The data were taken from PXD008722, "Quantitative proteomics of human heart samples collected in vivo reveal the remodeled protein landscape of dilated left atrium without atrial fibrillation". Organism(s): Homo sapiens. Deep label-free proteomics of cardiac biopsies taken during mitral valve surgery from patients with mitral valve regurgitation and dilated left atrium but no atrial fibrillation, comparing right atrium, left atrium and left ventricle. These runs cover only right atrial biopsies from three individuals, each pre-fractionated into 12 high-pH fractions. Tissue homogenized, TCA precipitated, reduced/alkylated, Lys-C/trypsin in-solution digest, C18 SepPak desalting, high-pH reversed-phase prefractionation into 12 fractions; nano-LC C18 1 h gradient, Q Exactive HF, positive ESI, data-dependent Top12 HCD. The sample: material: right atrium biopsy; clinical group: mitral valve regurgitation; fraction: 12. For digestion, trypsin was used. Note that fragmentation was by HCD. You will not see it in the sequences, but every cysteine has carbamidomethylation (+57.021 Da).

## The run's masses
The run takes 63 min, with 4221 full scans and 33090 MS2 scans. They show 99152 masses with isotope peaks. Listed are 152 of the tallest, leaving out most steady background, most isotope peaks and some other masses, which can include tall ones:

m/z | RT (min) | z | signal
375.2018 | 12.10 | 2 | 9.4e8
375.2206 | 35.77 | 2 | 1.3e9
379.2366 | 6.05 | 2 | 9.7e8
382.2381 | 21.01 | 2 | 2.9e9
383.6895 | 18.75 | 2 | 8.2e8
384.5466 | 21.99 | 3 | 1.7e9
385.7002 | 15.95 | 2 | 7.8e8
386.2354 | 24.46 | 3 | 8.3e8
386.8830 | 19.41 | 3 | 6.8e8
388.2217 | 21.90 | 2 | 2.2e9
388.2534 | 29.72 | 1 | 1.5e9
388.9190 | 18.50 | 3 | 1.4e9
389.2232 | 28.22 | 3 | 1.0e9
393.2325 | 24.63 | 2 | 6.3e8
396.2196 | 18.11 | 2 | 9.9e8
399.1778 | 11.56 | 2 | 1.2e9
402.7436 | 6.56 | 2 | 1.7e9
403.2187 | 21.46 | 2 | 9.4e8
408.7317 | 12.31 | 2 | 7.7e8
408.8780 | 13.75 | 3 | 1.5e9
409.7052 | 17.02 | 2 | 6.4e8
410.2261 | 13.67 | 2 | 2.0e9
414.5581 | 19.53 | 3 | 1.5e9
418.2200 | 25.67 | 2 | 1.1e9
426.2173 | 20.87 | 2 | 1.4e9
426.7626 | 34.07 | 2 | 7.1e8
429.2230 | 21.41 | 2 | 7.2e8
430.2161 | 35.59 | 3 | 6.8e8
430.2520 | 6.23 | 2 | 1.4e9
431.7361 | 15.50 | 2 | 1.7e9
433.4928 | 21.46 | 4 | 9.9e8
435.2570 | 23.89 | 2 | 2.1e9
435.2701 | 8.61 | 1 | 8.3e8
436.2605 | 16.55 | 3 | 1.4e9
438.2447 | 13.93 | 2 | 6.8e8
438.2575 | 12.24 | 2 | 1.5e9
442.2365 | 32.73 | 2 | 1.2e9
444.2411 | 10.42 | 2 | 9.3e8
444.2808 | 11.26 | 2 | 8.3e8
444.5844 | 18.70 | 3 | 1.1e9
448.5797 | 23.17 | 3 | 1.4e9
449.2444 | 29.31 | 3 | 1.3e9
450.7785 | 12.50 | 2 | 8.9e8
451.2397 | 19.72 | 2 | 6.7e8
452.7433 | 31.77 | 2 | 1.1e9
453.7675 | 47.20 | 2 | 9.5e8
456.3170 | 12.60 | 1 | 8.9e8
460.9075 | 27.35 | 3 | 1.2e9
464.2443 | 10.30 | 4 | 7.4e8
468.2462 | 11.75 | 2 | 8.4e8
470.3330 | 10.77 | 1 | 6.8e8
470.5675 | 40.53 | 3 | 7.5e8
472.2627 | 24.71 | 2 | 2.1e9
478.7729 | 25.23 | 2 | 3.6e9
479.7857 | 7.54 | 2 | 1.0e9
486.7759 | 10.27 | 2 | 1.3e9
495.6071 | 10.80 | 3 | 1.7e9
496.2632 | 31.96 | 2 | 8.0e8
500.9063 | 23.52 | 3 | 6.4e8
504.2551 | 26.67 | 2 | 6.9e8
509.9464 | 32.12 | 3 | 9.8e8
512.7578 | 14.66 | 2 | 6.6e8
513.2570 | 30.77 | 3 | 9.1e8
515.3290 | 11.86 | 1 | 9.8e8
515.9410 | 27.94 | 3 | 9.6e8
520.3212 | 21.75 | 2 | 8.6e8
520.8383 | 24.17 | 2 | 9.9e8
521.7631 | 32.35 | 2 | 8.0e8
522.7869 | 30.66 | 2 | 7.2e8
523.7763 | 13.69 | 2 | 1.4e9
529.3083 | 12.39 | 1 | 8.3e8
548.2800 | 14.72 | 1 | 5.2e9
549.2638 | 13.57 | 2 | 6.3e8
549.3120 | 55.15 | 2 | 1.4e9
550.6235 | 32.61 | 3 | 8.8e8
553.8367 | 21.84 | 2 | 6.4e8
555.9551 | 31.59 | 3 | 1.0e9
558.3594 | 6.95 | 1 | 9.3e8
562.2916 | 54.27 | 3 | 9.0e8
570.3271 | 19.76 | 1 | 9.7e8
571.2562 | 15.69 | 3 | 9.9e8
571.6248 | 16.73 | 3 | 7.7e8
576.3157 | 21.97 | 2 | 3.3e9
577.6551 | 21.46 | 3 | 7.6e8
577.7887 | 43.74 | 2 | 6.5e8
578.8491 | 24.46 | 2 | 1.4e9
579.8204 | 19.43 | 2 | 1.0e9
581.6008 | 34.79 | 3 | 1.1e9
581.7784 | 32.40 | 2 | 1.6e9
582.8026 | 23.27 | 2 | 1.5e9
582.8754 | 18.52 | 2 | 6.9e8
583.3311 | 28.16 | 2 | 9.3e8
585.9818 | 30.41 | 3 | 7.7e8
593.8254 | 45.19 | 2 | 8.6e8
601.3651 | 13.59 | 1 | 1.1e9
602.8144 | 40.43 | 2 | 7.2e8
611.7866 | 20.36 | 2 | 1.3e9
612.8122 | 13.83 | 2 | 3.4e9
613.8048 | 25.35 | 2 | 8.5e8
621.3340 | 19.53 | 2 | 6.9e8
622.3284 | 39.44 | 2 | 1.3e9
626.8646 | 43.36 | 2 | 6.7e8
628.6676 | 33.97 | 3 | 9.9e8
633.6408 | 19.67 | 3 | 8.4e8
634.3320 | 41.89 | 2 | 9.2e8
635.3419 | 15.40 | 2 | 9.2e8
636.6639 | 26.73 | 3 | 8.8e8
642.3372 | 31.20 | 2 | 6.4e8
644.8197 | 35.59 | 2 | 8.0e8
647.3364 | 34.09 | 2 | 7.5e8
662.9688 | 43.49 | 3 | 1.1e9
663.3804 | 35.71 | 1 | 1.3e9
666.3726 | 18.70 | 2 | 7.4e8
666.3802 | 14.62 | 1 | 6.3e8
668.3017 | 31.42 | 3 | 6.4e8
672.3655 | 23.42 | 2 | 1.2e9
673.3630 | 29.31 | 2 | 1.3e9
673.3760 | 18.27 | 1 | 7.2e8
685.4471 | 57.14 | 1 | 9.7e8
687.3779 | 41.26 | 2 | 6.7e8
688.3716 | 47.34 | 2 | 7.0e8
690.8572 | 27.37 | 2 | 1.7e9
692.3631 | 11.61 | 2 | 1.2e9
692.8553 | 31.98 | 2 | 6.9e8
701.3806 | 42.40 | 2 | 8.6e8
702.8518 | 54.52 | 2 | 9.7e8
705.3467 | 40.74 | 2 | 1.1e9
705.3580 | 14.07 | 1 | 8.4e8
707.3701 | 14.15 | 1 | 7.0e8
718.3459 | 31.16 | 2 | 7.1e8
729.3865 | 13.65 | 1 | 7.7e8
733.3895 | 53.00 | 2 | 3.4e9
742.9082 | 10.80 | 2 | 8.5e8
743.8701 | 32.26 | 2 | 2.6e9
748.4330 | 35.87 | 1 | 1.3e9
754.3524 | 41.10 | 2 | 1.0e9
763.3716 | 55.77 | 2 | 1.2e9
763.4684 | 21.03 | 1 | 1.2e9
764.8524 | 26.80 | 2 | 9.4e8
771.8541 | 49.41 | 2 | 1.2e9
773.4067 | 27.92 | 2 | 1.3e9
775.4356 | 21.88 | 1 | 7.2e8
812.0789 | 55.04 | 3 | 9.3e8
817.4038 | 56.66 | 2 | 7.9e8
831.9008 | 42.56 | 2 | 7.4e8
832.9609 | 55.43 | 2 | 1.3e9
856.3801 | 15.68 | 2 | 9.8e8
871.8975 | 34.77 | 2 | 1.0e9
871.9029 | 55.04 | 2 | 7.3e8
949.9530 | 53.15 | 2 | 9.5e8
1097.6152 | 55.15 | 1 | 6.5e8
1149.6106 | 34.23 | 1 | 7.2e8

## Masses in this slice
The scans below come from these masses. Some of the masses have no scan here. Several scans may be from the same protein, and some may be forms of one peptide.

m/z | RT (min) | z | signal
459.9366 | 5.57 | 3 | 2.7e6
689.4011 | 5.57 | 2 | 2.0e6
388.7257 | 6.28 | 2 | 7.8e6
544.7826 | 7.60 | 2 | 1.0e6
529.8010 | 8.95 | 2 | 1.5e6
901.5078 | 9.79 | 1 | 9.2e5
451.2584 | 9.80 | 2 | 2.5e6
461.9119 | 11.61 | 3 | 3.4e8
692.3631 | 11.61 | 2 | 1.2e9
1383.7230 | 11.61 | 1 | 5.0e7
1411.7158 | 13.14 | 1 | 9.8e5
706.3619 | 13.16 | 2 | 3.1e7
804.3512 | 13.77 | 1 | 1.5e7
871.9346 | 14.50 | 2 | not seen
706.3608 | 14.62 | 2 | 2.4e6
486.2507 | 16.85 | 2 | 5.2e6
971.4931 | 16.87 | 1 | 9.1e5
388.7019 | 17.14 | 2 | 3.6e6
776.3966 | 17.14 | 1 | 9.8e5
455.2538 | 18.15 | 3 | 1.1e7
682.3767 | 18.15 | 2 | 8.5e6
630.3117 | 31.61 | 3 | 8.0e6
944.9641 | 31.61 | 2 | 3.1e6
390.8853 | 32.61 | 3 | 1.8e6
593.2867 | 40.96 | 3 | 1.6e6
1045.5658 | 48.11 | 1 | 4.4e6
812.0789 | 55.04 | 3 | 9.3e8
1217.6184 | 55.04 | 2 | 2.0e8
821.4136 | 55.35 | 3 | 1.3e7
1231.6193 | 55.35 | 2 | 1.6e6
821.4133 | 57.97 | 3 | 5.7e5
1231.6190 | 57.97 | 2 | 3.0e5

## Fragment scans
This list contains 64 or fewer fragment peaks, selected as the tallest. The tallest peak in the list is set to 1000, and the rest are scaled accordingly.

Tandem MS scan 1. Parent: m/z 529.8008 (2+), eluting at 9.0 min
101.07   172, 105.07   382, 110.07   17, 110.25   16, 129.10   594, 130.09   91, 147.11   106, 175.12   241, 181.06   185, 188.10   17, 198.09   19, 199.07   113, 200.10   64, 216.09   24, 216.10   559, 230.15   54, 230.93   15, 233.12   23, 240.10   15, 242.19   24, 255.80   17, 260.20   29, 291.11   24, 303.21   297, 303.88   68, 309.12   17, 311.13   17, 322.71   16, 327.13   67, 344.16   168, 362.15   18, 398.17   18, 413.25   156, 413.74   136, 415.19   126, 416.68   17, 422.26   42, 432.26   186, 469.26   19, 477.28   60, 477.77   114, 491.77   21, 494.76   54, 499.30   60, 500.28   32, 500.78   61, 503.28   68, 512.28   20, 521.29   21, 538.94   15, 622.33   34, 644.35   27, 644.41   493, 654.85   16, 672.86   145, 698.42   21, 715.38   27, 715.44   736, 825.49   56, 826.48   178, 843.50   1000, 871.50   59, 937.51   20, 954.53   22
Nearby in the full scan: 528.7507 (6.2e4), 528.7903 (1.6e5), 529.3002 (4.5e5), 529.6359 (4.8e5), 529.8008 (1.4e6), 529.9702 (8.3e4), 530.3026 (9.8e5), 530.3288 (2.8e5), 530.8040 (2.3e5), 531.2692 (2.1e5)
Candidate sequences:
  SQQALVQ(deam)KR, probability 0.99
From: ATP synthase peripheral stalk subunit b, mitochondrial (ATP5PB, P24539)
Peak identities:
| m/z | ion |
|---|---|
| 175.12 | y1 |
| 303.21 | y2 |
| 432.26 | y3 |
| 644.41 | y5 |
| 322.71 | y5^2 |
| 715.44 | y6 |
| 843.50 | y7 |
| 422.26 | y7^2 |
| 216.10 | b2 |
| 344.16 | b3 |
| 415.19 | b4 |
| 698.42 | y6-NH3 |
| 826.48 | y7-NH3 |
| 413.74 | y7-NH3^2 |
| 954.53 | y8-NH3 |
| 477.77 | y8-NH3^2 |
| 198.09 | b2-H2O |
| 199.07 | b2-NH3 |
| 327.13 | b3-NH3 |
| 398.17 | b4-NH3 |
| 188.10 | a2 |
| 521.29 | prec-NH3^2 |
| 200.10 | int. QA |
| 101.07 | Imm-Q |

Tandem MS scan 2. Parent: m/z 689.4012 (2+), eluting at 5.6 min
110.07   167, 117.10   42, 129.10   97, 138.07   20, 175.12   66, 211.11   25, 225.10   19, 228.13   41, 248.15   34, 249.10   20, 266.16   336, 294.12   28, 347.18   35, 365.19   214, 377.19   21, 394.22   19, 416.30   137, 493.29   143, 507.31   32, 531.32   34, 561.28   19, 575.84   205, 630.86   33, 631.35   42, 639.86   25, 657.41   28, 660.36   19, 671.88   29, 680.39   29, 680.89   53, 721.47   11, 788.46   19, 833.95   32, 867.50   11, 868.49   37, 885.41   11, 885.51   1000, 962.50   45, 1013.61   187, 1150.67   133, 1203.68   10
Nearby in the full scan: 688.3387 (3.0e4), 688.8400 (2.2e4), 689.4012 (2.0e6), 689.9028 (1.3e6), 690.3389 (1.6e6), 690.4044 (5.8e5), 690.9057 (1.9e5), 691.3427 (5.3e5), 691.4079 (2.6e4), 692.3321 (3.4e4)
Candidate sequences:
  VQHKPKEDKLR, probability 0.99
From: 1-phosphatidylinositol 4,5-bisphosphate phosphodiesterase delta-1 (PLCD1, P51178)
Peak identities:
| m/z | ion |
|---|---|
| 175.12 | y1 |
| 416.30 | y3 |
| 531.32 | y4 |
| 660.36 | y5 |
| 788.46 | y6 |
| 885.51 | y7 |
| 1013.61 | y8 |
| 507.31 | y8^2 |
| 1150.67 | y9 |
| 575.84 | y9^2 |
| 639.86 | y10^2 |
| 228.13 | b2 |
| 365.19 | b3 |
| 493.29 | b4 |
| 962.50 | b8 |
| 1203.68 | b10 |
| 867.50 | y7-H2O |
| 868.49 | y7-NH3 |
| 630.86 | y10-H2O^2 |
| 631.35 | y10-NH3^2 |
| 211.11 | b2-NH3 |
| 347.18 | b3-H2O |
| 680.39 | prec-H2O^2 |
| 680.89 | prec-NH3^2 |
| 266.16 | int. HK |
| 394.22 | int. QHK |
| 110.07 | Imm-H |

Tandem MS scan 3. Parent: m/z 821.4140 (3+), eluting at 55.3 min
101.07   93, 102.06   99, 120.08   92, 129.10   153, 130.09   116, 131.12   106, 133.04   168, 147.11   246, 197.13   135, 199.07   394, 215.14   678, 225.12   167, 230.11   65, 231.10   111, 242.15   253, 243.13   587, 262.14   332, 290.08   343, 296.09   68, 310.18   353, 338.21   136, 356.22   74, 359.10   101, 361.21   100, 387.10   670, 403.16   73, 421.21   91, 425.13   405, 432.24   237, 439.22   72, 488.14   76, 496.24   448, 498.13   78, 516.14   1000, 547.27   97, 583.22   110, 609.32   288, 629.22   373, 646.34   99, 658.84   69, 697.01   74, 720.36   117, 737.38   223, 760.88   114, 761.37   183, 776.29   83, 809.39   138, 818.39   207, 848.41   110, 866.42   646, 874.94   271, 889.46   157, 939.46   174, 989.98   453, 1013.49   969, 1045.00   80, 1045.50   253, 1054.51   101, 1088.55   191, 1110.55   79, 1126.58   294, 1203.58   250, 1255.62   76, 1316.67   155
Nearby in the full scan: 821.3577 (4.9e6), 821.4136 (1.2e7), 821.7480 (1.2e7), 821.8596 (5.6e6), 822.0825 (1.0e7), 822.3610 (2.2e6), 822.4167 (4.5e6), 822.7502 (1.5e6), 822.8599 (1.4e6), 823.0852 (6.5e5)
Candidate sequences:
  ELLQTELS(fo)GFLDAQKDVDAVDK, probability 0.90
From: Protein S100-A1 (S100A1, P23297)
Peak identities:
| m/z | ion |
|---|---|
| 147.11 | y1 |
| 262.14 | y2 |
| 361.21 | y3 |
| 432.24 | y4 |
| 547.27 | y5 |
| 646.34 | y6 |
| 761.37 | y7 |
| 889.46 | y8 |
| 1088.55 | y10 |
| 1203.58 | y11 |
| 1316.67 | y12 |
| 658.84 | y12^2 |
| 760.88 | y14^2 |
| 818.39 | y15^2 |
| 874.94 | y16^2 |
| 939.46 | y17^2 |
| 989.98 | y18^2 |
| 1110.55 | y20^2 |
| 243.13 | b2 |
| 356.22 | b3 |
| 129.10 | y1-H2O |
| 130.09 | y1-NH3 |
| 809.39 | y15-H2O^2 |
| 866.42 | y16-NH3^2 |
| 1045.00 | y19-H2O^2 |
| 1045.50 | y19-NH3^2 |
| 225.12 | b2-H2O |
| 338.21 | b3-H2O |
| 102.06 | a1 |
| 215.14 | a2 |
| 230.11 | int. QT |
| 231.10 | int. TE |
| 242.15 | int. LQ |
| 101.07 | Imm-Q |
| 120.08 | Imm-F |

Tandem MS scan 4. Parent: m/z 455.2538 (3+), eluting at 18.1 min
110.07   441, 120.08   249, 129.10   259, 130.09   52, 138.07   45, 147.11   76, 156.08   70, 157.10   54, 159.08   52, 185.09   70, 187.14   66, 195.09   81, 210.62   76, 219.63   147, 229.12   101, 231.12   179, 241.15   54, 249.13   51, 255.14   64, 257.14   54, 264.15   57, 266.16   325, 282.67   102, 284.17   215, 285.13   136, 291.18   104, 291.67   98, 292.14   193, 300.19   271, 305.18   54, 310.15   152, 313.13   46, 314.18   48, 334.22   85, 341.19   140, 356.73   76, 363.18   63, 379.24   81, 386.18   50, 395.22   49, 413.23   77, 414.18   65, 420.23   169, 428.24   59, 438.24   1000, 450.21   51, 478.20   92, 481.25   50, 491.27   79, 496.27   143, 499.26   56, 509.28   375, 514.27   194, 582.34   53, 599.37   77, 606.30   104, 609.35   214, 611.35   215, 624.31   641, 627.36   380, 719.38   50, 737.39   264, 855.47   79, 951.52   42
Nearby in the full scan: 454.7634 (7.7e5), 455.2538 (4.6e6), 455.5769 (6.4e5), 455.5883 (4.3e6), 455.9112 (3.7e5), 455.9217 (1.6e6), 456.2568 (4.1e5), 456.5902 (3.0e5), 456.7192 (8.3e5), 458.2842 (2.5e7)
Candidate sequences:
  KHFTILDAPGHK, probability 0.99
From: Eukaryotic peptide chain release factor GTP-binding subunit ERF3A (GSPT1, P15170) (or a close relative)
Peak identities:
| m/z | ion |
|---|---|
| 147.11 | y1 |
| 284.17 | y2 |
| 341.19 | y3 |
| 438.24 | y4 |
| 219.63 | y4^2 |
| 509.28 | y5 |
| 255.14 | y5^2 |
| 624.31 | y6 |
| 737.39 | y7 |
| 951.52 | y9 |
| 266.16 | b2 |
| 413.23 | b3 |
| 514.27 | b4 |
| 627.36 | b5 |
| 314.18 | b5^2 |
| 855.47 | b7 |
| 428.24 | b7^2 |
| 129.10 | y1-H2O |
| 130.09 | y1-NH3 |
| 420.23 | y4-H2O |
| 606.30 | y6-H2O |
| 719.38 | y7-H2O |
| 249.13 | b2-NH3 |
| 395.22 | b3-H2O |
| 496.27 | b4-H2O |
| 609.35 | b5-H2O |
| 305.18 | b5-H2O^2 |
| 599.37 | a5 |
| 195.09 | int. GH |
| 229.12 | int. LD |
| 257.14 | int. HF-CO |
| 285.13 | int. HF |
| 292.14 | int. PGH |
| 363.18 | int. APGH |
| 386.18 | int. HFT |
| 499.26 | int. HFTI |
| 110.07 | Imm-H |
| 120.08 | Imm-F |

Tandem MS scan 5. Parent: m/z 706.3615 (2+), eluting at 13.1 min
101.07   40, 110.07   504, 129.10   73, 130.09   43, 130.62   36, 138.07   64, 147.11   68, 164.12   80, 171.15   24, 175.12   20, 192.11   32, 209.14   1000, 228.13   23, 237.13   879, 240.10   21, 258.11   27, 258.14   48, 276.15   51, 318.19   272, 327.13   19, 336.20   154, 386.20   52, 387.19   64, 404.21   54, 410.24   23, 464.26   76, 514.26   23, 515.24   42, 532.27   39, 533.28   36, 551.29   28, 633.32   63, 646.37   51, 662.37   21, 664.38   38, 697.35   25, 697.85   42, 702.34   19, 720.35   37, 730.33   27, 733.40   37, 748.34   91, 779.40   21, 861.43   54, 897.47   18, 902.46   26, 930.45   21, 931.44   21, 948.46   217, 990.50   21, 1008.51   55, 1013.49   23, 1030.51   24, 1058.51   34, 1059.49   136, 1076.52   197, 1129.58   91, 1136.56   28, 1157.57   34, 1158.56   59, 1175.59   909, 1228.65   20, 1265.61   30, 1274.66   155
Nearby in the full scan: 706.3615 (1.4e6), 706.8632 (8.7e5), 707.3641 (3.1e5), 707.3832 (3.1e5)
Candidate sequences:
  HVVQSIS(fo)TQQEK, probability 0.85
From: ATP synthase peripheral stalk subunit b, mitochondrial (ATP5PB, P24539)
Peak identities:
| m/z | ion |
|---|---|
| 147.11 | y1 |
| 276.15 | y2 |
| 404.21 | y3 |
| 532.27 | y4 |
| 633.32 | y5 |
| 748.34 | y6 |
| 861.43 | y7 |
| 948.46 | y8 |
| 1076.52 | y9 |
| 1175.59 | y10 |
| 1274.66 | y11 |
| 237.13 | b2 |
| 336.20 | b3 |
| 464.26 | b4 |
| 551.29 | b5 |
| 664.38 | b6 |
| 779.40 | b7 |
| 1008.51 | b9 |
| 1136.56 | b10 |
| 1265.61 | b11 |
| 129.10 | y1-H2O |
| 130.09 | y1-NH3 |
| 258.14 | y2-H2O |
| 386.20 | y3-H2O |
| 387.19 | y3-NH3 |
| 514.26 | y4-H2O |
| 515.24 | y4-NH3 |
| 730.33 | y6-H2O |
| 930.45 | y8-H2O |
| 931.44 | y8-NH3 |
| 1058.51 | y9-H2O |
| 1059.49 | y9-NH3 |
| 1157.57 | y10-H2O |
| 1158.56 | y10-NH3 |
| 318.19 | b3-H2O |
| 533.28 | b5-H2O |
| 646.37 | b6-H2O |
| 990.50 | b9-H2O |
| 209.14 | a2 |
| 697.35 | prec-H2O^2 |
| 697.85 | prec-NH3^2 |
| 228.13 | int. VQ |
| 240.10 | int. QE-H2O |
| 258.11 | int. QE |
| 101.07 | Imm-Q |
| 110.07 | Imm-H |

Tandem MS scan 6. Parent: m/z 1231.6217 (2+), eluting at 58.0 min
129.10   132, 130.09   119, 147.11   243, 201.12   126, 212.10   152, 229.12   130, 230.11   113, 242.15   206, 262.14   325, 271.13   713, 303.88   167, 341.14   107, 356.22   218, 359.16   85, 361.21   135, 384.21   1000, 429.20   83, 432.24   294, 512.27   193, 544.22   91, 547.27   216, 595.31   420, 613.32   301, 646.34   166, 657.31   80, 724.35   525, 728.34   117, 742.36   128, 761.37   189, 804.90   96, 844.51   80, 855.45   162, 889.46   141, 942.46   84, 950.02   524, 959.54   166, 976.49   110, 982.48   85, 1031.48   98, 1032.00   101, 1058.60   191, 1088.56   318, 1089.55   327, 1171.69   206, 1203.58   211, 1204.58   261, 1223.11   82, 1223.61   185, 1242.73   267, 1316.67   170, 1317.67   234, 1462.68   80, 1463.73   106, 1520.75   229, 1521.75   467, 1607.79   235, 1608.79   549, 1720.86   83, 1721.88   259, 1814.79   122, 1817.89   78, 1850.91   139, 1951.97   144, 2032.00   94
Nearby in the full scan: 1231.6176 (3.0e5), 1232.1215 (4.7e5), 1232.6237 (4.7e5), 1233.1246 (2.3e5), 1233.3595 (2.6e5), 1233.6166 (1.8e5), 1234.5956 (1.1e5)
The same neutral mass as scan 3, in a different charge state, but 3 min later. A modification may sit on another residue here, which would move the fragments between the two sites. Recurring here: that scan's y4, y5, y6, y7, y8, y10, y11 and y12.
Candidate sequences:
  (fo)-ELLQTELSGFLDAQKDVDAVDK, probability 0.90
From: Protein S100-A1 (S100A1, P23297)
Peak identities:
| m/z | ion |
|---|---|
| 147.11 | y1 |
| 262.14 | y2 |
| 361.21 | y3 |
| 432.24 | y4 |
| 547.27 | y5 |
| 646.34 | y6 |
| 761.37 | y7 |
| 889.46 | y8 |
| 1088.56 | y10 |
| 1203.58 | y11 |
| 1316.67 | y12 |
| 1463.73 | y13 |
| 1520.75 | y14 |
| 1607.79 | y15 |
| 1720.86 | y16 |
| 271.13 | b2 |
| 384.21 | b3 |
| 512.27 | b4 |
| 613.32 | b5 |
| 742.36 | b6 |
| 855.45 | b7 |
| 129.10 | y1-H2O |
| 130.09 | y1-NH3 |
| 595.31 | b5-H2O |
| 724.35 | b6-H2O |
| 356.22 | a3 |
| 1223.11 | prec-NH3^2 |
| 201.12 | int. LS |
| 212.10 | int. QT-H2O |
| 229.12 | int. LD |
| 230.11 | int. QT |
| 242.15 | int. LQ |
| 341.14 | int. QTE-H2O |
| 359.16 | int. QTE |
| 1089.55 | y10 iso1 |
| 1204.58 | y11 iso1 |
| 1223.61 | prec-NH3^2 iso1 |
| 1317.67 | y12 iso1 |

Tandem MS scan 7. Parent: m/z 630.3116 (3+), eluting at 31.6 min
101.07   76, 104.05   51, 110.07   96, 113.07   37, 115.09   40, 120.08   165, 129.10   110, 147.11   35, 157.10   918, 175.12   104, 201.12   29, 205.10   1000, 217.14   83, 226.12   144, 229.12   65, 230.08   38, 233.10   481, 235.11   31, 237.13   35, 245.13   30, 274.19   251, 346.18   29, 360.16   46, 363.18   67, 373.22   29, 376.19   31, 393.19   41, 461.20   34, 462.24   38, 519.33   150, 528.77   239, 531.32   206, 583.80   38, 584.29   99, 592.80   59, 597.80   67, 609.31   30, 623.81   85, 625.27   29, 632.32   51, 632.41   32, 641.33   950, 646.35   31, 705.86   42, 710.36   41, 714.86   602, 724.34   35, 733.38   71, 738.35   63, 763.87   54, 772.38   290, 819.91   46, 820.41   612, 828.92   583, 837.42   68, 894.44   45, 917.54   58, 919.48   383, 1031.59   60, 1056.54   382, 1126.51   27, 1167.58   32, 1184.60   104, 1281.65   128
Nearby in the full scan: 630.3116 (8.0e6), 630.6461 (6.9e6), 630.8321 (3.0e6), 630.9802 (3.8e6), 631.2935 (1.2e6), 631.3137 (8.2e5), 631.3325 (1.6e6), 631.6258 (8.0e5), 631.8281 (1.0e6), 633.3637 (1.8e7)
Candidate sequences:
  TMLDFPQHVSSDKEVR, probability 0.99
From: Neurolysin, mitochondrial (NLN, Q9BYT8)
Peak identities:
| m/z | ion |
|---|---|
| 175.12 | y1 |
| 274.19 | y2 |
| 531.32 | y4 |
| 646.35 | y5 |
| 733.38 | y6 |
| 820.41 | y7 |
| 919.48 | y8 |
| 1056.54 | y9 |
| 528.77 | y9^2 |
| 1184.60 | y10 |
| 592.80 | y10^2 |
| 1281.65 | y11 |
| 641.33 | y11^2 |
| 714.86 | y12^2 |
| 772.38 | y13^2 |
| 828.92 | y14^2 |
| 894.44 | y15^2 |
| 233.10 | b2 |
| 346.18 | b3 |
| 461.20 | b4 |
| 1167.58 | y10-NH3 |
| 583.80 | y10-H2O^2 |
| 584.29 | y10-NH3^2 |
| 632.32 | y11-H2O^2 |
| 705.86 | y12-H2O^2 |
| 763.87 | y13-NH3^2 |
| 819.91 | y14-H2O^2 |
| 205.10 | a2 |
| 201.12 | int. LD-CO |
| 217.14 | int. ML-CO |
| 226.12 | int. PQ |
| 229.12 | int. LD |
| 237.13 | int. HV |
| 245.13 | int. ML |
| 360.16 | int. MLD |
| 363.18 | int. PQH |
| 376.19 | int. LDF |
| 462.24 | int. PQHV |
| 101.07 | Imm-Q |
| 104.05 | Imm-M |
| 110.07 | Imm-H |
| 120.08 | Imm-F |

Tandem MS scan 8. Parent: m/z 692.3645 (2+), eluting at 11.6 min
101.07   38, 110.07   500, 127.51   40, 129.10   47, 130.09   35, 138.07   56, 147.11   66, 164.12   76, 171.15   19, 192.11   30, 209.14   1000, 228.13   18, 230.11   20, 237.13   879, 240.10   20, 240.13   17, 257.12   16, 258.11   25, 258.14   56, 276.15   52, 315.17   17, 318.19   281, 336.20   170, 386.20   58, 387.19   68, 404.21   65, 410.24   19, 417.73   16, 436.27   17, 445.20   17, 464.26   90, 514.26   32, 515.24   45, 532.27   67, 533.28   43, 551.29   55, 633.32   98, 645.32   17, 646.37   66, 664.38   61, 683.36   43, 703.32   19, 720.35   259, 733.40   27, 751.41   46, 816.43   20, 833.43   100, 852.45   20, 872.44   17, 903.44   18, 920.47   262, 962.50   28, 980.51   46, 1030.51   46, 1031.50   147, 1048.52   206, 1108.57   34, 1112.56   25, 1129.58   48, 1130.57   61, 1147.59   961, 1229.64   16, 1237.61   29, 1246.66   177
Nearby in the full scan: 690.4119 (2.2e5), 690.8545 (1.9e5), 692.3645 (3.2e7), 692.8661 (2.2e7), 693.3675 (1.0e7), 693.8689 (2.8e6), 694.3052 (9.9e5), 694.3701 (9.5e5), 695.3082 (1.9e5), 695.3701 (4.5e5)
Relative to scan 5, this peptide measures about 27.99 Da lighter. Shared peaks include scan 5's b4, b5, b6, y1, y2, y3, y4 and y5. Moved by the same mass: that scan's b7 to 751.41, b9 to 980.51, b10 to 1108.57, b11 to 1237.61, y6 to 720.35.
Candidate sequences:
  HVVQSISTQQEK, probability 0.99
From: ATP synthase peripheral stalk subunit b, mitochondrial (ATP5PB, P24539)
Peak identities:
| m/z | ion |
|---|---|
| 147.11 | y1 |
| 276.15 | y2 |
| 404.21 | y3 |
| 532.27 | y4 |
| 633.32 | y5 |
| 720.35 | y6 |
| 833.43 | y7 |
| 920.47 | y8 |
| 1048.52 | y9 |
| 1147.59 | y10 |
| 1246.66 | y11 |
| 237.13 | b2 |
| 336.20 | b3 |
| 464.26 | b4 |
| 551.29 | b5 |
| 664.38 | b6 |
| 751.41 | b7 |
| 852.45 | b8 |
| 980.51 | b9 |
| 1108.57 | b10 |
| 1237.61 | b11 |
| 129.10 | y1-H2O |
| 130.09 | y1-NH3 |
| 258.14 | y2-H2O |
| 386.20 | y3-H2O |
| 387.19 | y3-NH3 |
| 514.26 | y4-H2O |
| 515.24 | y4-NH3 |
| 703.32 | y6-NH3 |
| 903.44 | y8-NH3 |
| 1030.51 | y9-H2O |
| 1031.50 | y9-NH3 |
| 1129.58 | y10-H2O |
| 1130.57 | y10-NH3 |
| 1229.64 | y11-NH3 |
| 318.19 | b3-H2O |
| 533.28 | b5-H2O |
| 646.37 | b6-H2O |
| 733.40 | b7-H2O |
| 417.73 | b8-H2O^2 |
| 962.50 | b9-H2O |
| 209.14 | a2 |
| 436.27 | a4 |
| 683.36 | prec-H2O^2 |
| 228.13 | int. VQ |
| 230.11 | int. TQ |
| 240.10 | int. QE-H2O |
| 257.12 | int. QQ |
| 258.11 | int. QE |
| 315.17 | int. VQS |
| 445.20 | int. STQQ |
| 101.07 | Imm-Q |
| 110.07 | Imm-H |

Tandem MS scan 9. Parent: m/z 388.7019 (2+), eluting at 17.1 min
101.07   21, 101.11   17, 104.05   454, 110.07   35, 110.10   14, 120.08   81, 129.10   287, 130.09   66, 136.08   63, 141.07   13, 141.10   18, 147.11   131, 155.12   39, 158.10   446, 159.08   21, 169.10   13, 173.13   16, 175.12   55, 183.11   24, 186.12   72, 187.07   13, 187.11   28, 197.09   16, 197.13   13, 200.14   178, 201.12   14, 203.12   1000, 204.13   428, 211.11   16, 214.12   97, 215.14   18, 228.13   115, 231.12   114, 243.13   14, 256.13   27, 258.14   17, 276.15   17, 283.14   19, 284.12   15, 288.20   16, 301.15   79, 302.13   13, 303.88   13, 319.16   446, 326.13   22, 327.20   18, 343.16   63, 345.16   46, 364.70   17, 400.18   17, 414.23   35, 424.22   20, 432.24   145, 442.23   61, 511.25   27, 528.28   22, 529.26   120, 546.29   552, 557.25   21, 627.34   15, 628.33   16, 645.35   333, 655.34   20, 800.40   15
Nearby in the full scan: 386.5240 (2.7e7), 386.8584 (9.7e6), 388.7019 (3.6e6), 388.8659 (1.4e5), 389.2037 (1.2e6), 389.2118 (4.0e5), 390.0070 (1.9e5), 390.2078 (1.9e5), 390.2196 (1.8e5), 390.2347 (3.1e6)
Candidate sequences:
  MVNIDGK, probability 0.99
From: Ras-related protein Rab-2B (RAB2B, Q8WUD1)
Peak identities:
| m/z | ion |
|---|---|
| 147.11 | y1 |
| 204.13 | y2 |
| 319.16 | y3 |
| 432.24 | y4 |
| 546.29 | y5 |
| 645.35 | y6 |
| 231.12 | b2 |
| 345.16 | b3 |
| 129.10 | y1-H2O |
| 130.09 | y1-NH3 |
| 186.12 | y2-H2O |
| 187.11 | y2-NH3 |
| 301.15 | y3-H2O |
| 302.13 | y3-NH3 |
| 414.23 | y4-H2O |
| 528.28 | y5-H2O |
| 529.26 | y5-NH3 |
| 627.34 | y6-H2O |
| 628.33 | y6-NH3 |
| 203.12 | a2 |
| 200.14 | int. NI-CO |
| 214.12 | int. VN |
| 228.13 | int. NI |
| 327.20 | int. VNI |
| 343.16 | int. NID |
| 400.18 | int. NIDG |
| 442.23 | int. VNID |
| 101.11 | Imm-K |
| 104.05 | Imm-M |

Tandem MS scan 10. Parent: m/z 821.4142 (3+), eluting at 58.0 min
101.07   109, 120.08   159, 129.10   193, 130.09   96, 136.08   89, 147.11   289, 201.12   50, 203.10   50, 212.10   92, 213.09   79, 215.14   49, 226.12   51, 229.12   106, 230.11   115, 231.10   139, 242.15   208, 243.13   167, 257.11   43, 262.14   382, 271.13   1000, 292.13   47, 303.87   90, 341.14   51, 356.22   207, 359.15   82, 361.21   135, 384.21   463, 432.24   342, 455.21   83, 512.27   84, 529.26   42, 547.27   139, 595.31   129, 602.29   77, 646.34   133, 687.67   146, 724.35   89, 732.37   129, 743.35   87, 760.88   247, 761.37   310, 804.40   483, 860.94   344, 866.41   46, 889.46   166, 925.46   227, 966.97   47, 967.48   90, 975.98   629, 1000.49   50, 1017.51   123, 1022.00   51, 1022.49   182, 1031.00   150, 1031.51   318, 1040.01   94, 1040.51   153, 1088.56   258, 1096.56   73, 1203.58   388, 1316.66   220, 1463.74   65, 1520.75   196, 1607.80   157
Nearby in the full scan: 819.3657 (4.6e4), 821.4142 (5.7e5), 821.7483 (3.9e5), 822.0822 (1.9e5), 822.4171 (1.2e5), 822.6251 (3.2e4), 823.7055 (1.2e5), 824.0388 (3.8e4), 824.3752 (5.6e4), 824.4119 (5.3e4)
The same precursor as scan 3, but 3 min later. A modification may sit on another residue here, which would move the fragments between the two sites. The peaks in common include that scan's y5, y6, y7, y8, y10, y11, y12 and y14^2.
Candidate sequences:
  (fo)-ELLQTELSGFLDAQKDVDAVDK, probability 0.90
From: Protein S100-A1 (S100A1, P23297)
Peak identities:
| m/z | ion |
|---|---|
| 147.11 | y1 |
| 262.14 | y2 |
| 361.21 | y3 |
| 432.24 | y4 |
| 547.27 | y5 |
| 646.34 | y6 |
| 761.37 | y7 |
| 889.46 | y8 |
| 1017.51 | y9 |
| 1088.56 | y10 |
| 1203.58 | y11 |
| 602.29 | y11^2 |
| 1316.66 | y12 |
| 1463.74 | y13 |
| 732.37 | y13^2 |
| 1520.75 | y14 |
| 760.88 | y14^2 |
| 1607.80 | y15 |
| 804.40 | y15^2 |
| 860.94 | y16^2 |
| 925.46 | y17^2 |
| 975.98 | y18^2 |
| 1040.01 | y19^2 |
| 1096.56 | y20^2 |
| 271.13 | b2 |
| 384.21 | b3 |
| 512.27 | b4 |
| 129.10 | y1-H2O |
| 130.09 | y1-NH3 |
| 529.26 | y5-H2O |
| 743.35 | y7-H2O |
| 1000.49 | y9-NH3 |
| 967.48 | y18-NH3^2 |
| 1031.00 | y19-H2O^2 |
| 1031.51 | y19-NH3^2 |
| 595.31 | b5-H2O |
| 724.35 | b6-H2O |
| 243.13 | a2 |
| 356.22 | a3 |
| 201.12 | int. LS |
| 203.10 | int. TE-CO |
| 212.10 | int. QT-H2O |
| 213.09 | int. TE-H2O |
| 229.12 | int. LD |
| 230.11 | int. QT |
| 231.10 | int. TE |
| 242.15 | int. LQ |
| 292.13 | int. SGF |
| 341.14 | int. QTE-H2O |
| 359.15 | int. QTE |
| 101.07 | Imm-Q |
| 120.08 | Imm-F |
| 1040.51 | y19^2 iso1 |

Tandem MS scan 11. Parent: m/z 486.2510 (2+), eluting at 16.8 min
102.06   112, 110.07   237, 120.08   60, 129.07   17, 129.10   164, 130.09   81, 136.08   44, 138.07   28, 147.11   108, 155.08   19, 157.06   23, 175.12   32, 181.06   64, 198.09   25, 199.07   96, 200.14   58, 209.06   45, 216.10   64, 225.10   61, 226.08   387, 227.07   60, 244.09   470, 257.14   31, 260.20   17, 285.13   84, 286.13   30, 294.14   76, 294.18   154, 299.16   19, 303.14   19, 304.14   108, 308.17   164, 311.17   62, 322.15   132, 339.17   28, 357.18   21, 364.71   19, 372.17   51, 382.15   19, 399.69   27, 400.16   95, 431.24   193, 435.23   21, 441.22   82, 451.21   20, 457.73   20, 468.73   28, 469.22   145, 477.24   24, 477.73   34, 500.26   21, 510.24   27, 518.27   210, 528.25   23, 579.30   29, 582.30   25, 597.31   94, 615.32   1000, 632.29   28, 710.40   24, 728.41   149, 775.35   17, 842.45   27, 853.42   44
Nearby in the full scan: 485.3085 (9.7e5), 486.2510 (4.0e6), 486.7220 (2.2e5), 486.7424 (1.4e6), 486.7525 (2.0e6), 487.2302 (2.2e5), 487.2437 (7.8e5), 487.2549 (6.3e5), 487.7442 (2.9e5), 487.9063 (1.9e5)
Candidate sequences:
  ENLPSHFK, probability 0.99
From: Phosphatidylinositol 5-phosphate 4-kinase type-2 gamma (PIP4K2C, Q8TBX8)
Peak identities:
| m/z | ion |
|---|---|
| 147.11 | y1 |
| 294.18 | y2 |
| 431.24 | y3 |
| 518.27 | y4 |
| 615.32 | y5 |
| 308.17 | y5^2 |
| 728.41 | y6 |
| 364.71 | y6^2 |
| 842.45 | y7 |
| 244.09 | b2 |
| 357.18 | b3 |
| 129.10 | y1-H2O |
| 130.09 | y1-NH3 |
| 500.26 | y4-H2O |
| 597.31 | y5-H2O |
| 299.16 | y5-H2O^2 |
| 710.40 | y6-H2O |
| 226.08 | b2-H2O |
| 227.07 | b2-NH3 |
| 339.17 | b3-H2O |
| 102.06 | a1 |
| 216.10 | a2 |
| 477.24 | prec-H2O^2 |
| 477.73 | prec-NH3^2 |
| 225.10 | int. SH |
| 257.14 | int. HF-CO |
| 285.13 | int. HF |
| 304.14 | int. PSH-H2O |
| 322.15 | int. PSH |
| 372.17 | int. SHF |
| 435.23 | int. LPSH |
| 469.22 | int. PSHF |
| 110.07 | Imm-H |
| 120.08 | Imm-F |

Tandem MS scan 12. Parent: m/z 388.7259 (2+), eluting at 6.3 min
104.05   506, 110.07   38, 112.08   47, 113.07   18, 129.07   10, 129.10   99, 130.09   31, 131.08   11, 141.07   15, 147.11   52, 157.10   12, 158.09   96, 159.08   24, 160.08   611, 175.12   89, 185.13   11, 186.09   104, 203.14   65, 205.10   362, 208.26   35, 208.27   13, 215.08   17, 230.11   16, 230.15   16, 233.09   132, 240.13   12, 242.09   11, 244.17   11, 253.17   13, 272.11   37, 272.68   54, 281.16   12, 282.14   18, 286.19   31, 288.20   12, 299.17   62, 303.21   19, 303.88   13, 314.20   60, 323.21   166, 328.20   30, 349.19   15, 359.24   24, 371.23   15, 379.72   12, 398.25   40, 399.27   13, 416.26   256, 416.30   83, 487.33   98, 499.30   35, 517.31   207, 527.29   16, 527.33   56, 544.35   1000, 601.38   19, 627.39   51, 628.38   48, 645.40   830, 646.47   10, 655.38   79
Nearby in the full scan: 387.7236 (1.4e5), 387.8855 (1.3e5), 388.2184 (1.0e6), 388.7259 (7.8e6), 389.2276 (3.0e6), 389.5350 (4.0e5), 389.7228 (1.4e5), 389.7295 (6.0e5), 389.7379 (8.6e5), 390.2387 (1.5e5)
Candidate sequences:
  MTGAIRK, probability 0.99
From: E3 ubiquitin-protein ligase HUWE1 (HUWE1, Q7Z6Z7)
Peak identities:
| m/z | ion |
|---|---|
| 147.11 | y1 |
| 303.21 | y2 |
| 416.30 | y3 |
| 487.33 | y4 |
| 244.17 | y4^2 |
| 544.35 | y5 |
| 272.68 | y5^2 |
| 645.40 | y6 |
| 323.21 | y6^2 |
| 233.09 | b2 |
| 129.10 | y1-H2O |
| 130.09 | y1-NH3 |
| 286.19 | y2-NH3 |
| 399.27 | y3-NH3 |
| 527.33 | y5-NH3 |
| 627.39 | y6-H2O |
| 628.38 | y6-NH3 |
| 314.20 | y6-H2O^2 |
| 215.08 | b2-H2O |
| 272.11 | b3-H2O |
| 205.10 | a2 |
| 379.72 | prec-H2O^2 |
| 129.07 | int. GA |
| 131.08 | int. TG-CO |
| 141.07 | int. TG-H2O |
| 159.08 | int. TG |
| 185.13 | int. AI |
| 230.11 | int. TGA |
| 398.25 | int. GAIR |
| 104.05 | Imm-M |

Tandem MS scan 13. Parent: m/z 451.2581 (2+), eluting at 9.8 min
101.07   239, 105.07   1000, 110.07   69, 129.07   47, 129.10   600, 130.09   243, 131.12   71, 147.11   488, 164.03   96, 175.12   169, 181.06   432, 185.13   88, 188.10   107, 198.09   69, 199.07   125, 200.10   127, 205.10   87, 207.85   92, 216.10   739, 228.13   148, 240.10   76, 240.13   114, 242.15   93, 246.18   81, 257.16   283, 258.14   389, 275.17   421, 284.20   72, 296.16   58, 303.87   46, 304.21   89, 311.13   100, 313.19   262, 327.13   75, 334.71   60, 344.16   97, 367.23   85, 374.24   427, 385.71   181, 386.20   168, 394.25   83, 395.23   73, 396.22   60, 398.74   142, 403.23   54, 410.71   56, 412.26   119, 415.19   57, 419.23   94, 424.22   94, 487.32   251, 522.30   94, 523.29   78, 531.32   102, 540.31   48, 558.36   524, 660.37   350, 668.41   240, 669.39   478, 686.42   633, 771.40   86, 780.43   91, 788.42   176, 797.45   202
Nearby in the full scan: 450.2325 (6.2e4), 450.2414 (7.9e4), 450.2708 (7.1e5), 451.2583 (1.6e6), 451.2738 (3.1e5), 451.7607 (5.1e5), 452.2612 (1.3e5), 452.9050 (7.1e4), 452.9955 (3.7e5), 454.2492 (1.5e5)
Compared with scan 1, this peptide measures about 157.09 Da lighter. Recurring here: that scan's b2, b3 and b4. Shifted by that mass: scan 1's y3 to 275.17 (y2 here), y5 to 487.32 (y4 here), y6 to 558.36 (y5 here), y7 to 686.42 (y6 here).
Candidate sequences:
  SQQALVQK, probability 0.99
From: ATP synthase peripheral stalk subunit b, mitochondrial (ATP5PB, P24539)
Peak identities:
| m/z | ion |
|---|---|
| 147.11 | y1 |
| 275.17 | y2 |
| 374.24 | y3 |
| 487.32 | y4 |
| 558.36 | y5 |
| 686.42 | y6 |
| 216.10 | b2 |
| 344.16 | b3 |
| 415.19 | b4 |
| 129.10 | y1-H2O |
| 130.09 | y1-NH3 |
| 257.16 | y2-H2O |
| 258.14 | y2-NH3 |
| 669.39 | y6-NH3 |
| 797.45 | y7-NH3 |
| 198.09 | b2-H2O |
| 199.07 | b2-NH3 |
| 327.13 | b3-NH3 |
| 188.10 | a2 |
| 185.13 | int. AL |
| 200.10 | int. QA |
| 228.13 | int. VQ |
| 284.20 | int. ALV |
| 313.19 | int. QAL |
| 412.26 | int. QALV |
| 101.07 | Imm-Q |

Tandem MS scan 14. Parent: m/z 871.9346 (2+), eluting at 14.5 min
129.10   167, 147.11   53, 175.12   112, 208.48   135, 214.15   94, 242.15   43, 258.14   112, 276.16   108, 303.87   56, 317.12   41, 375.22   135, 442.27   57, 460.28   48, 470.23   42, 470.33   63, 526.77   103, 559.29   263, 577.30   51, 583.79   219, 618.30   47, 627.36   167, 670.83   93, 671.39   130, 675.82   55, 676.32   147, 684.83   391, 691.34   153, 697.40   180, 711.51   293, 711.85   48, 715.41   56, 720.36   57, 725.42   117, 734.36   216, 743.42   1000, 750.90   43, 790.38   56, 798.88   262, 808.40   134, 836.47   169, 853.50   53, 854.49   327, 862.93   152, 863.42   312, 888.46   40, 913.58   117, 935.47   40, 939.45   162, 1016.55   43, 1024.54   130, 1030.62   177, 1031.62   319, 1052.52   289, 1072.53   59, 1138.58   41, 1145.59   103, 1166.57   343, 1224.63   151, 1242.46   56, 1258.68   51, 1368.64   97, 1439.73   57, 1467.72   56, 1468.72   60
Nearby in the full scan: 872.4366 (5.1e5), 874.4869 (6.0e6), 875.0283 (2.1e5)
Candidate sequences:
  RKEQEHMINW(ox)VEK, probability 0.90
From: ATP synthase peripheral stalk subunit b, mitochondrial (ATP5PB, P24539)
Peak identities:
| m/z | ion |
|---|---|
| 147.11 | y1 |
| 276.16 | y2 |
| 375.22 | y3 |
| 577.30 | y4 |
| 691.34 | y5 |
| 935.47 | y7 |
| 1072.53 | y8 |
| 808.40 | b6 |
| 939.45 | b7 |
| 470.23 | b7^2 |
| 1052.52 | b8 |
| 526.77 | b8^2 |
| 1166.57 | b9 |
| 583.79 | b9^2 |
| 1368.64 | b10 |
| 684.83 | b10^2 |
| 1467.72 | b11 |
| 734.36 | b11^2 |
| 798.88 | b12^2 |
| 129.10 | y1-H2O |
| 258.14 | y2-H2O |
| 559.29 | y4-H2O |
| 675.82 | b10-H2O^2 |
| 676.32 | b10-NH3^2 |
| 790.38 | b12-NH3^2 |
| 1138.58 | a9 |
| 862.93 | prec-H2O^2 |
| 863.42 | prec-NH3^2 |
| 317.12 | int. NW(ox) |
| 1468.72 | b11 iso1 |

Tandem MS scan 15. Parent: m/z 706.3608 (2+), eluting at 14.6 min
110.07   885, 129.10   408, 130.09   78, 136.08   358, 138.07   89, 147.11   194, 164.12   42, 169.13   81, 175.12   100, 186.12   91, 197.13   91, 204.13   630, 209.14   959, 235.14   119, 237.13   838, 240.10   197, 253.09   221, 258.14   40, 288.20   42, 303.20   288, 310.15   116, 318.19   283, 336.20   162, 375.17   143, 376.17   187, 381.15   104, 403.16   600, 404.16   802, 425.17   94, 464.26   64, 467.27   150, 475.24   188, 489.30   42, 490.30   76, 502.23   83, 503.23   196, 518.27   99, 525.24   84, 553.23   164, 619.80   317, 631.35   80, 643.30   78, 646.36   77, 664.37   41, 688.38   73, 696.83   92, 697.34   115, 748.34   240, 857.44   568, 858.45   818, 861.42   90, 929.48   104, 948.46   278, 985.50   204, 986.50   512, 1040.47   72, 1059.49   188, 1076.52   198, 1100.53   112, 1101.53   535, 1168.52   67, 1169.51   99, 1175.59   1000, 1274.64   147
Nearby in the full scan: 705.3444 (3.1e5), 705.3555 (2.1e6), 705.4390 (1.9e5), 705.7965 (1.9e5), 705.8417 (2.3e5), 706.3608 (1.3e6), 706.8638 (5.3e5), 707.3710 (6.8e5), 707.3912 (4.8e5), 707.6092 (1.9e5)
Candidate sequences:
  HVVQSIS(fo)TQQEK, probability 0.45
  HVVQSIST(fo)QQEK, probability 0.45
From: ATP synthase peripheral stalk subunit b, mitochondrial (ATP5PB, P24539)
Peak identities, assuming the first:
| m/z | ion |
|---|---|
| 147.11 | y1 |
| 748.34 | y6 |
| 861.42 | y7 |
| 948.46 | y8 |
| 1076.52 | y9 |
| 1175.59 | y10 |
| 1274.64 | y11 |
| 237.13 | b2 |
| 336.20 | b3 |
| 464.26 | b4 |
| 664.37 | b6 |
| 129.10 | y1-H2O |
| 130.09 | y1-NH3 |
| 258.14 | y2-H2O |
| 1059.49 | y9-NH3 |
| 318.19 | b3-H2O |
| 646.36 | b6-H2O |
| 209.14 | a2 |
| 110.07 | Imm-H |

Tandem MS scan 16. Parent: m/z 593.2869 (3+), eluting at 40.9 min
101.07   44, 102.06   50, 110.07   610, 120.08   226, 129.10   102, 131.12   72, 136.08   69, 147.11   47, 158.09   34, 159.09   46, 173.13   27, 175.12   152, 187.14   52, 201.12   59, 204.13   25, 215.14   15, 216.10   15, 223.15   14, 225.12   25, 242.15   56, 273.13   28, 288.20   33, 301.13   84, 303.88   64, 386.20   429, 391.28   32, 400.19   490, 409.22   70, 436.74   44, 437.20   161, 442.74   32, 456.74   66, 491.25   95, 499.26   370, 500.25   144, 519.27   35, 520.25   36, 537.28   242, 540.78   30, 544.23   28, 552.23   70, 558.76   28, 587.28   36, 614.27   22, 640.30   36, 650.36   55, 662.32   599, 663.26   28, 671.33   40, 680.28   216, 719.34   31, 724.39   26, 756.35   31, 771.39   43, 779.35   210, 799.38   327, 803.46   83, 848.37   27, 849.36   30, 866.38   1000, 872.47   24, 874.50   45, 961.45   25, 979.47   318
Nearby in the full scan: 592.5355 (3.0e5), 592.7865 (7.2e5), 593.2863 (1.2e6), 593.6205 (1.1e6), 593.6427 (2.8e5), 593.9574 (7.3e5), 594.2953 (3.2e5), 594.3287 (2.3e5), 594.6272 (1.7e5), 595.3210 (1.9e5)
Candidate sequences:
  NRLDYHISVQN(deam)MMR, probability 0.98
From: ATP synthase peripheral stalk subunit b, mitochondrial (ATP5PB, P24539)
Peak identities:
| m/z | ion |
|---|---|
| 175.12 | y1 |
| 437.20 | y3 |
| 552.23 | y4 |
| 680.28 | y5 |
| 779.35 | y6 |
| 866.38 | y7 |
| 979.47 | y8 |
| 558.76 | y9^2 |
| 640.30 | y10^2 |
| 499.26 | b4 |
| 662.32 | b5 |
| 799.38 | b6 |
| 400.19 | b6^2 |
| 456.74 | b7^2 |
| 500.25 | b8^2 |
| 671.33 | b11^2 |
| 158.09 | y1-NH3 |
| 663.26 | y5-NH3 |
| 848.37 | y7-H2O |
| 849.36 | y7-NH3 |
| 961.45 | y8-H2O |
| 491.25 | b8-H2O^2 |
| 540.78 | b9-H2O^2 |
| 771.39 | a6 |
| 587.28 | prec-H2O^3 |
| 173.13 | int. IS-CO |
| 201.12 | int. IS |
| 273.13 | int. YH-CO |
| 301.13 | int. YH |
| 101.07 | Imm-Q |
| 110.07 | Imm-H |
| 136.08 | Imm-Y |

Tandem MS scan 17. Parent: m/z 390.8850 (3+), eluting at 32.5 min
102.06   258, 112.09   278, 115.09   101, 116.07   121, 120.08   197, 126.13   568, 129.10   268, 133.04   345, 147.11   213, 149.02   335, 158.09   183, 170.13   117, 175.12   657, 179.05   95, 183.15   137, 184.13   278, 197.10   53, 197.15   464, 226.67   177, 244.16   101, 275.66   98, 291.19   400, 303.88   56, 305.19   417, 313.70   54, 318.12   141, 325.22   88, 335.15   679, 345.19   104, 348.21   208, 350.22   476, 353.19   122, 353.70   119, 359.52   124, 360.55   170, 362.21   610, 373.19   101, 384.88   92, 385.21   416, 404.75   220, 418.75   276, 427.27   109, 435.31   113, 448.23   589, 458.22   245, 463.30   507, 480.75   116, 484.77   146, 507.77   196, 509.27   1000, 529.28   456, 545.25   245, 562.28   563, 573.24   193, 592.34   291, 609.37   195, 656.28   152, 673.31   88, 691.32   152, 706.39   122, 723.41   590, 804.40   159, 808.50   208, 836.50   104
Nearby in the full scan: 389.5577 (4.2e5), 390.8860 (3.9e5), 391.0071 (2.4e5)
Candidate sequences:
  VRPLQELCR, probability 0.35
From: Suppressor of cytokine signaling 1 (SOCS1, O15524), if the peptide is right
Peak identities:
| m/z | ion |
|---|---|
| 175.12 | y1 |
| 335.15 | y2 |
| 448.23 | y3 |
| 723.41 | b6 |
| 362.21 | b6^2 |
| 836.50 | b7 |
| 418.75 | b7^2 |
| 158.09 | y1-NH3 |
| 318.12 | y2-NH3 |
| 120.08 | b2-NH3^2 |
| 706.39 | b6-NH3 |
| 353.70 | b6-NH3^2 |
| 808.50 | a7 |
| 384.88 | prec-H2O^3 |
| 385.21 | prec-NH3^3 |
| 102.06 | Imm-E |
| 112.09 | Imm-R-NH3 |
| 133.04 | Imm-C(cam) |

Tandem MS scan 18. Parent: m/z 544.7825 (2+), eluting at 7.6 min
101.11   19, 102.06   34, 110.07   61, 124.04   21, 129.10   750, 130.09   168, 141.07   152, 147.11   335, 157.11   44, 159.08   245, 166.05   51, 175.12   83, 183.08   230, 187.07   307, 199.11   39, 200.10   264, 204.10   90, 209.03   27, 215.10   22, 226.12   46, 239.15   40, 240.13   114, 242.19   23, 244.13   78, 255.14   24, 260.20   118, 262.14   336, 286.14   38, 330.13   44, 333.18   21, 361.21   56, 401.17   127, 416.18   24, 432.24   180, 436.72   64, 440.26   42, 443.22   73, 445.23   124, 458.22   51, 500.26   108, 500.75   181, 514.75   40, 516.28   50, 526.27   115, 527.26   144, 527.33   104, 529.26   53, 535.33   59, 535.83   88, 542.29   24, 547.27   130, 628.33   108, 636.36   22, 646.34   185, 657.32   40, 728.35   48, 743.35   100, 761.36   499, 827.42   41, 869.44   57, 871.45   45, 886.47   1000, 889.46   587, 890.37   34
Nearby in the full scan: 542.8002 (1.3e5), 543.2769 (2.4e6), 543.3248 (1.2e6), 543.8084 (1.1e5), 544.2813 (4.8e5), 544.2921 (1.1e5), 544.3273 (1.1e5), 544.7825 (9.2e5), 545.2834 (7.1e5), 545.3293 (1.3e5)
Relative to scan 3, this peptide measures about 1373.67 Da lighter. The peaks in common include scan 3's y1, y2, y3, y4, y5, y6, y7 and y8.
Candidate sequences:
  AQKDVDAVDK, probability 0.99
From: Protein S100-A1 (S100A1, P23297)
Peak identities:
| m/z | ion |
|---|---|
| 147.11 | y1 |
| 262.14 | y2 |
| 361.21 | y3 |
| 432.24 | y4 |
| 547.27 | y5 |
| 646.34 | y6 |
| 761.36 | y7 |
| 889.46 | y8 |
| 445.23 | y8^2 |
| 200.10 | b2 |
| 443.22 | b4 |
| 542.29 | b5 |
| 657.32 | b6 |
| 728.35 | b7 |
| 827.42 | b8 |
| 129.10 | y1-H2O |
| 130.09 | y1-NH3 |
| 244.13 | y2-H2O |
| 529.26 | y5-H2O |
| 628.33 | y6-H2O |
| 743.35 | y7-H2O |
| 871.45 | y8-H2O |
| 436.72 | y8-NH3^2 |
| 500.26 | y9-H2O^2 |
| 500.75 | y9-NH3^2 |
| 183.08 | b2-NH3 |
| 159.08 | int. DA-CO |
| 187.07 | int. DA |
| 215.10 | int. DV |
| 286.14 | int. VDA |
| 330.13 | int. DVD |
| 401.17 | int. DVDA |
| 458.22 | int. KDVD |
| 101.11 | Imm-K |

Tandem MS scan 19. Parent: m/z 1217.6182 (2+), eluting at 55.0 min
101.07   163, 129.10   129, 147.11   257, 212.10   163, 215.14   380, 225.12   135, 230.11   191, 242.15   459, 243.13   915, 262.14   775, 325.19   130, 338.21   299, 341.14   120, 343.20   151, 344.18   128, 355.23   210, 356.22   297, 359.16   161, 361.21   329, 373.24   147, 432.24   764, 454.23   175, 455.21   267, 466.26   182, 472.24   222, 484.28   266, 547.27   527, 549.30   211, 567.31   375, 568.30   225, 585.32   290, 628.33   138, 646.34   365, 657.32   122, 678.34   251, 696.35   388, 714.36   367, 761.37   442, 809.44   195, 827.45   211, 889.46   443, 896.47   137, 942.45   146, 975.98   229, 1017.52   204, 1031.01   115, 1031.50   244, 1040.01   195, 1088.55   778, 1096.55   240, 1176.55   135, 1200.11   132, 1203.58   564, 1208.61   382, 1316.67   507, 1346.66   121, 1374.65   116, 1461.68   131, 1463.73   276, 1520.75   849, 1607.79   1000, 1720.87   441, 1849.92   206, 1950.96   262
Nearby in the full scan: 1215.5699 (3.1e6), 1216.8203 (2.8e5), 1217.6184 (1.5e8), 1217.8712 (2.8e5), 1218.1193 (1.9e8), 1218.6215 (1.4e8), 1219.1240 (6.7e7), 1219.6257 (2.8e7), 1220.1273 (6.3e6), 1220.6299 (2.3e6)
Compared with scan 3, this peptide measures about 28.00 Da lighter. The peaks in common include scan 3's y4, y5, y6, y7, y8, y10, y11 and y12. Moved by the same mass, divided by the ion's charge: that scan's y18^2 to 975.98, y20^2 to 1096.55.
Candidate sequences:
  ELLQTELSGFLDAQKDVDAVDK, probability 0.99
From: Protein S100-A1 (S100A1, P23297)
Peak identities:
| m/z | ion |
|---|---|
| 147.11 | y1 |
| 262.14 | y2 |
| 361.21 | y3 |
| 432.24 | y4 |
| 547.27 | y5 |
| 646.34 | y6 |
| 761.37 | y7 |
| 889.46 | y8 |
| 1017.52 | y9 |
| 1088.55 | y10 |
| 1203.58 | y11 |
| 1316.67 | y12 |
| 1463.73 | y13 |
| 1520.75 | y14 |
| 1607.79 | y15 |
| 1720.87 | y16 |
| 1849.92 | y17 |
| 1950.96 | y18 |
| 975.98 | y18^2 |
| 1040.01 | y19^2 |
| 1096.55 | y20^2 |
| 243.13 | b2 |
| 356.22 | b3 |
| 484.28 | b4 |
| 585.32 | b5 |
| 714.36 | b6 |
| 827.45 | b7 |
| 129.10 | y1-H2O |
| 343.20 | y3-H2O |
| 344.18 | y3-NH3 |
| 628.33 | y6-H2O |
| 1031.01 | y19-H2O^2 |
| 1031.50 | y19-NH3^2 |
| 225.12 | b2-H2O |
| 338.21 | b3-H2O |
| 466.26 | b4-H2O |
| 567.31 | b5-H2O |
| 568.30 | b5-NH3 |
| 696.35 | b6-H2O |
| 809.44 | b7-H2O |
| 896.47 | b8-H2O |
| 215.14 | a2 |
| 1208.61 | prec-H2O^2 |
| 212.10 | int. QT-H2O |
| 230.11 | int. QT |
| 242.15 | int. LQ |
| 341.14 | int. QTE-H2O |
| 355.23 | int. LLQ |
| 359.16 | int. QTE |
| 472.24 | int. LQTE |
| 101.07 | Imm-Q |

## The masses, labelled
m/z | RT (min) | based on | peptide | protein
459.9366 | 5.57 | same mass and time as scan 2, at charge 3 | VQHKPKEDKLR | PLCD1
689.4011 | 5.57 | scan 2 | VQHKPKEDKLR | PLCD1
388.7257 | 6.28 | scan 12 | MTGAIRK | HUWE1
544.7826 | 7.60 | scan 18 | AQKDVDAVDK | S100A1
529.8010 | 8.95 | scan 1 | SQQALVQ(deam)KR | ATP5PB
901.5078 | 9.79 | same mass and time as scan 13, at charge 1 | SQQALVQK | ATP5PB
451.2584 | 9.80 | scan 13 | SQQALVQK | ATP5PB
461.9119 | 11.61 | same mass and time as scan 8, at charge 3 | HVVQSISTQQEK | ATP5PB
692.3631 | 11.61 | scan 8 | HVVQSISTQQEK | ATP5PB
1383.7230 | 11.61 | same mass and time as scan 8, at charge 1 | HVVQSISTQQEK | ATP5PB
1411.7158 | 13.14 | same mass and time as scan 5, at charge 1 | HVVQSIS(fo)TQQEK | ATP5PB
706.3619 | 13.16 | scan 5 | HVVQSIS(fo)TQQEK | ATP5PB
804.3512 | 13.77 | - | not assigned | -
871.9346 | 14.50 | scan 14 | RKEQEHMINW(ox)VEK | ATP5PB
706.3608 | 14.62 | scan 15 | HVVQSIS(fo)TQQEK (site uncertain) | ATP5PB
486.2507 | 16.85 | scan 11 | ENLPSHFK | PIP4K2C
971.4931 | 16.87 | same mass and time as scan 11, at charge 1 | ENLPSHFK | PIP4K2C
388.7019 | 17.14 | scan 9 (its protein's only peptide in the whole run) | MVNIDGK | RAB2B (rests on one peptide)
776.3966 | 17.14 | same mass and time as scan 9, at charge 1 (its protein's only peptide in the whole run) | MVNIDGK | RAB2B (rests on one peptide)
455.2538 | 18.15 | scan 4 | KHFTILDAPGHK | GSPT1 (or a close relative)
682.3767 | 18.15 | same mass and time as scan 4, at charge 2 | KHFTILDAPGHK | GSPT1 (or a close relative)
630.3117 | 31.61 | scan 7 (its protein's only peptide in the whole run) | TMLDFPQHVSSDKEVR | NLN (rests on one peptide)
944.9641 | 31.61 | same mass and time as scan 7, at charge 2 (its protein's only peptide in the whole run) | TMLDFPQHVSSDKEVR | NLN (rests on one peptide)
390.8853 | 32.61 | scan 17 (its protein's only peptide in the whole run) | VRPLQELCR (only a guess) | SOCS1, if the peptide is right (rests on one peptide)
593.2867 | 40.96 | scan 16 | NRLDYHISVQN(deam)MMR | ATP5PB
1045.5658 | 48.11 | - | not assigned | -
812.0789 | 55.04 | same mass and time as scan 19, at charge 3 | ELLQTELSGFLDAQKDVDAVDK | S100A1
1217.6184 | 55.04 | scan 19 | ELLQTELSGFLDAQKDVDAVDK | S100A1
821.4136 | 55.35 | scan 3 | ELLQTELS(fo)GFLDAQKDVDAVDK | S100A1
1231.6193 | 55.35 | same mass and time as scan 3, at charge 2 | ELLQTELS(fo)GFLDAQKDVDAVDK | S100A1
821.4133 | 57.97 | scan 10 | (fo)-ELLQTELSGFLDAQKDVDAVDK | S100A1
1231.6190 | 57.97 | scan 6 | (fo)-ELLQTELSGFLDAQKDVDAVDK | S100A1

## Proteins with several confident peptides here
- Scans 1, 5, 8, 13, 14, 15 and 16: 5 peptides of ATP synthase peripheral stalk subunit b, mitochondrial (ATP5PB, P24539). These scans cover residues 155-163 and 195-233 of its 256 residues.
- Scans 3, 6, 10, 18 and 19: 2 peptides of Protein S100-A1 (S100A1, P23297). These scans cover residues 36-57 of its 94 residues.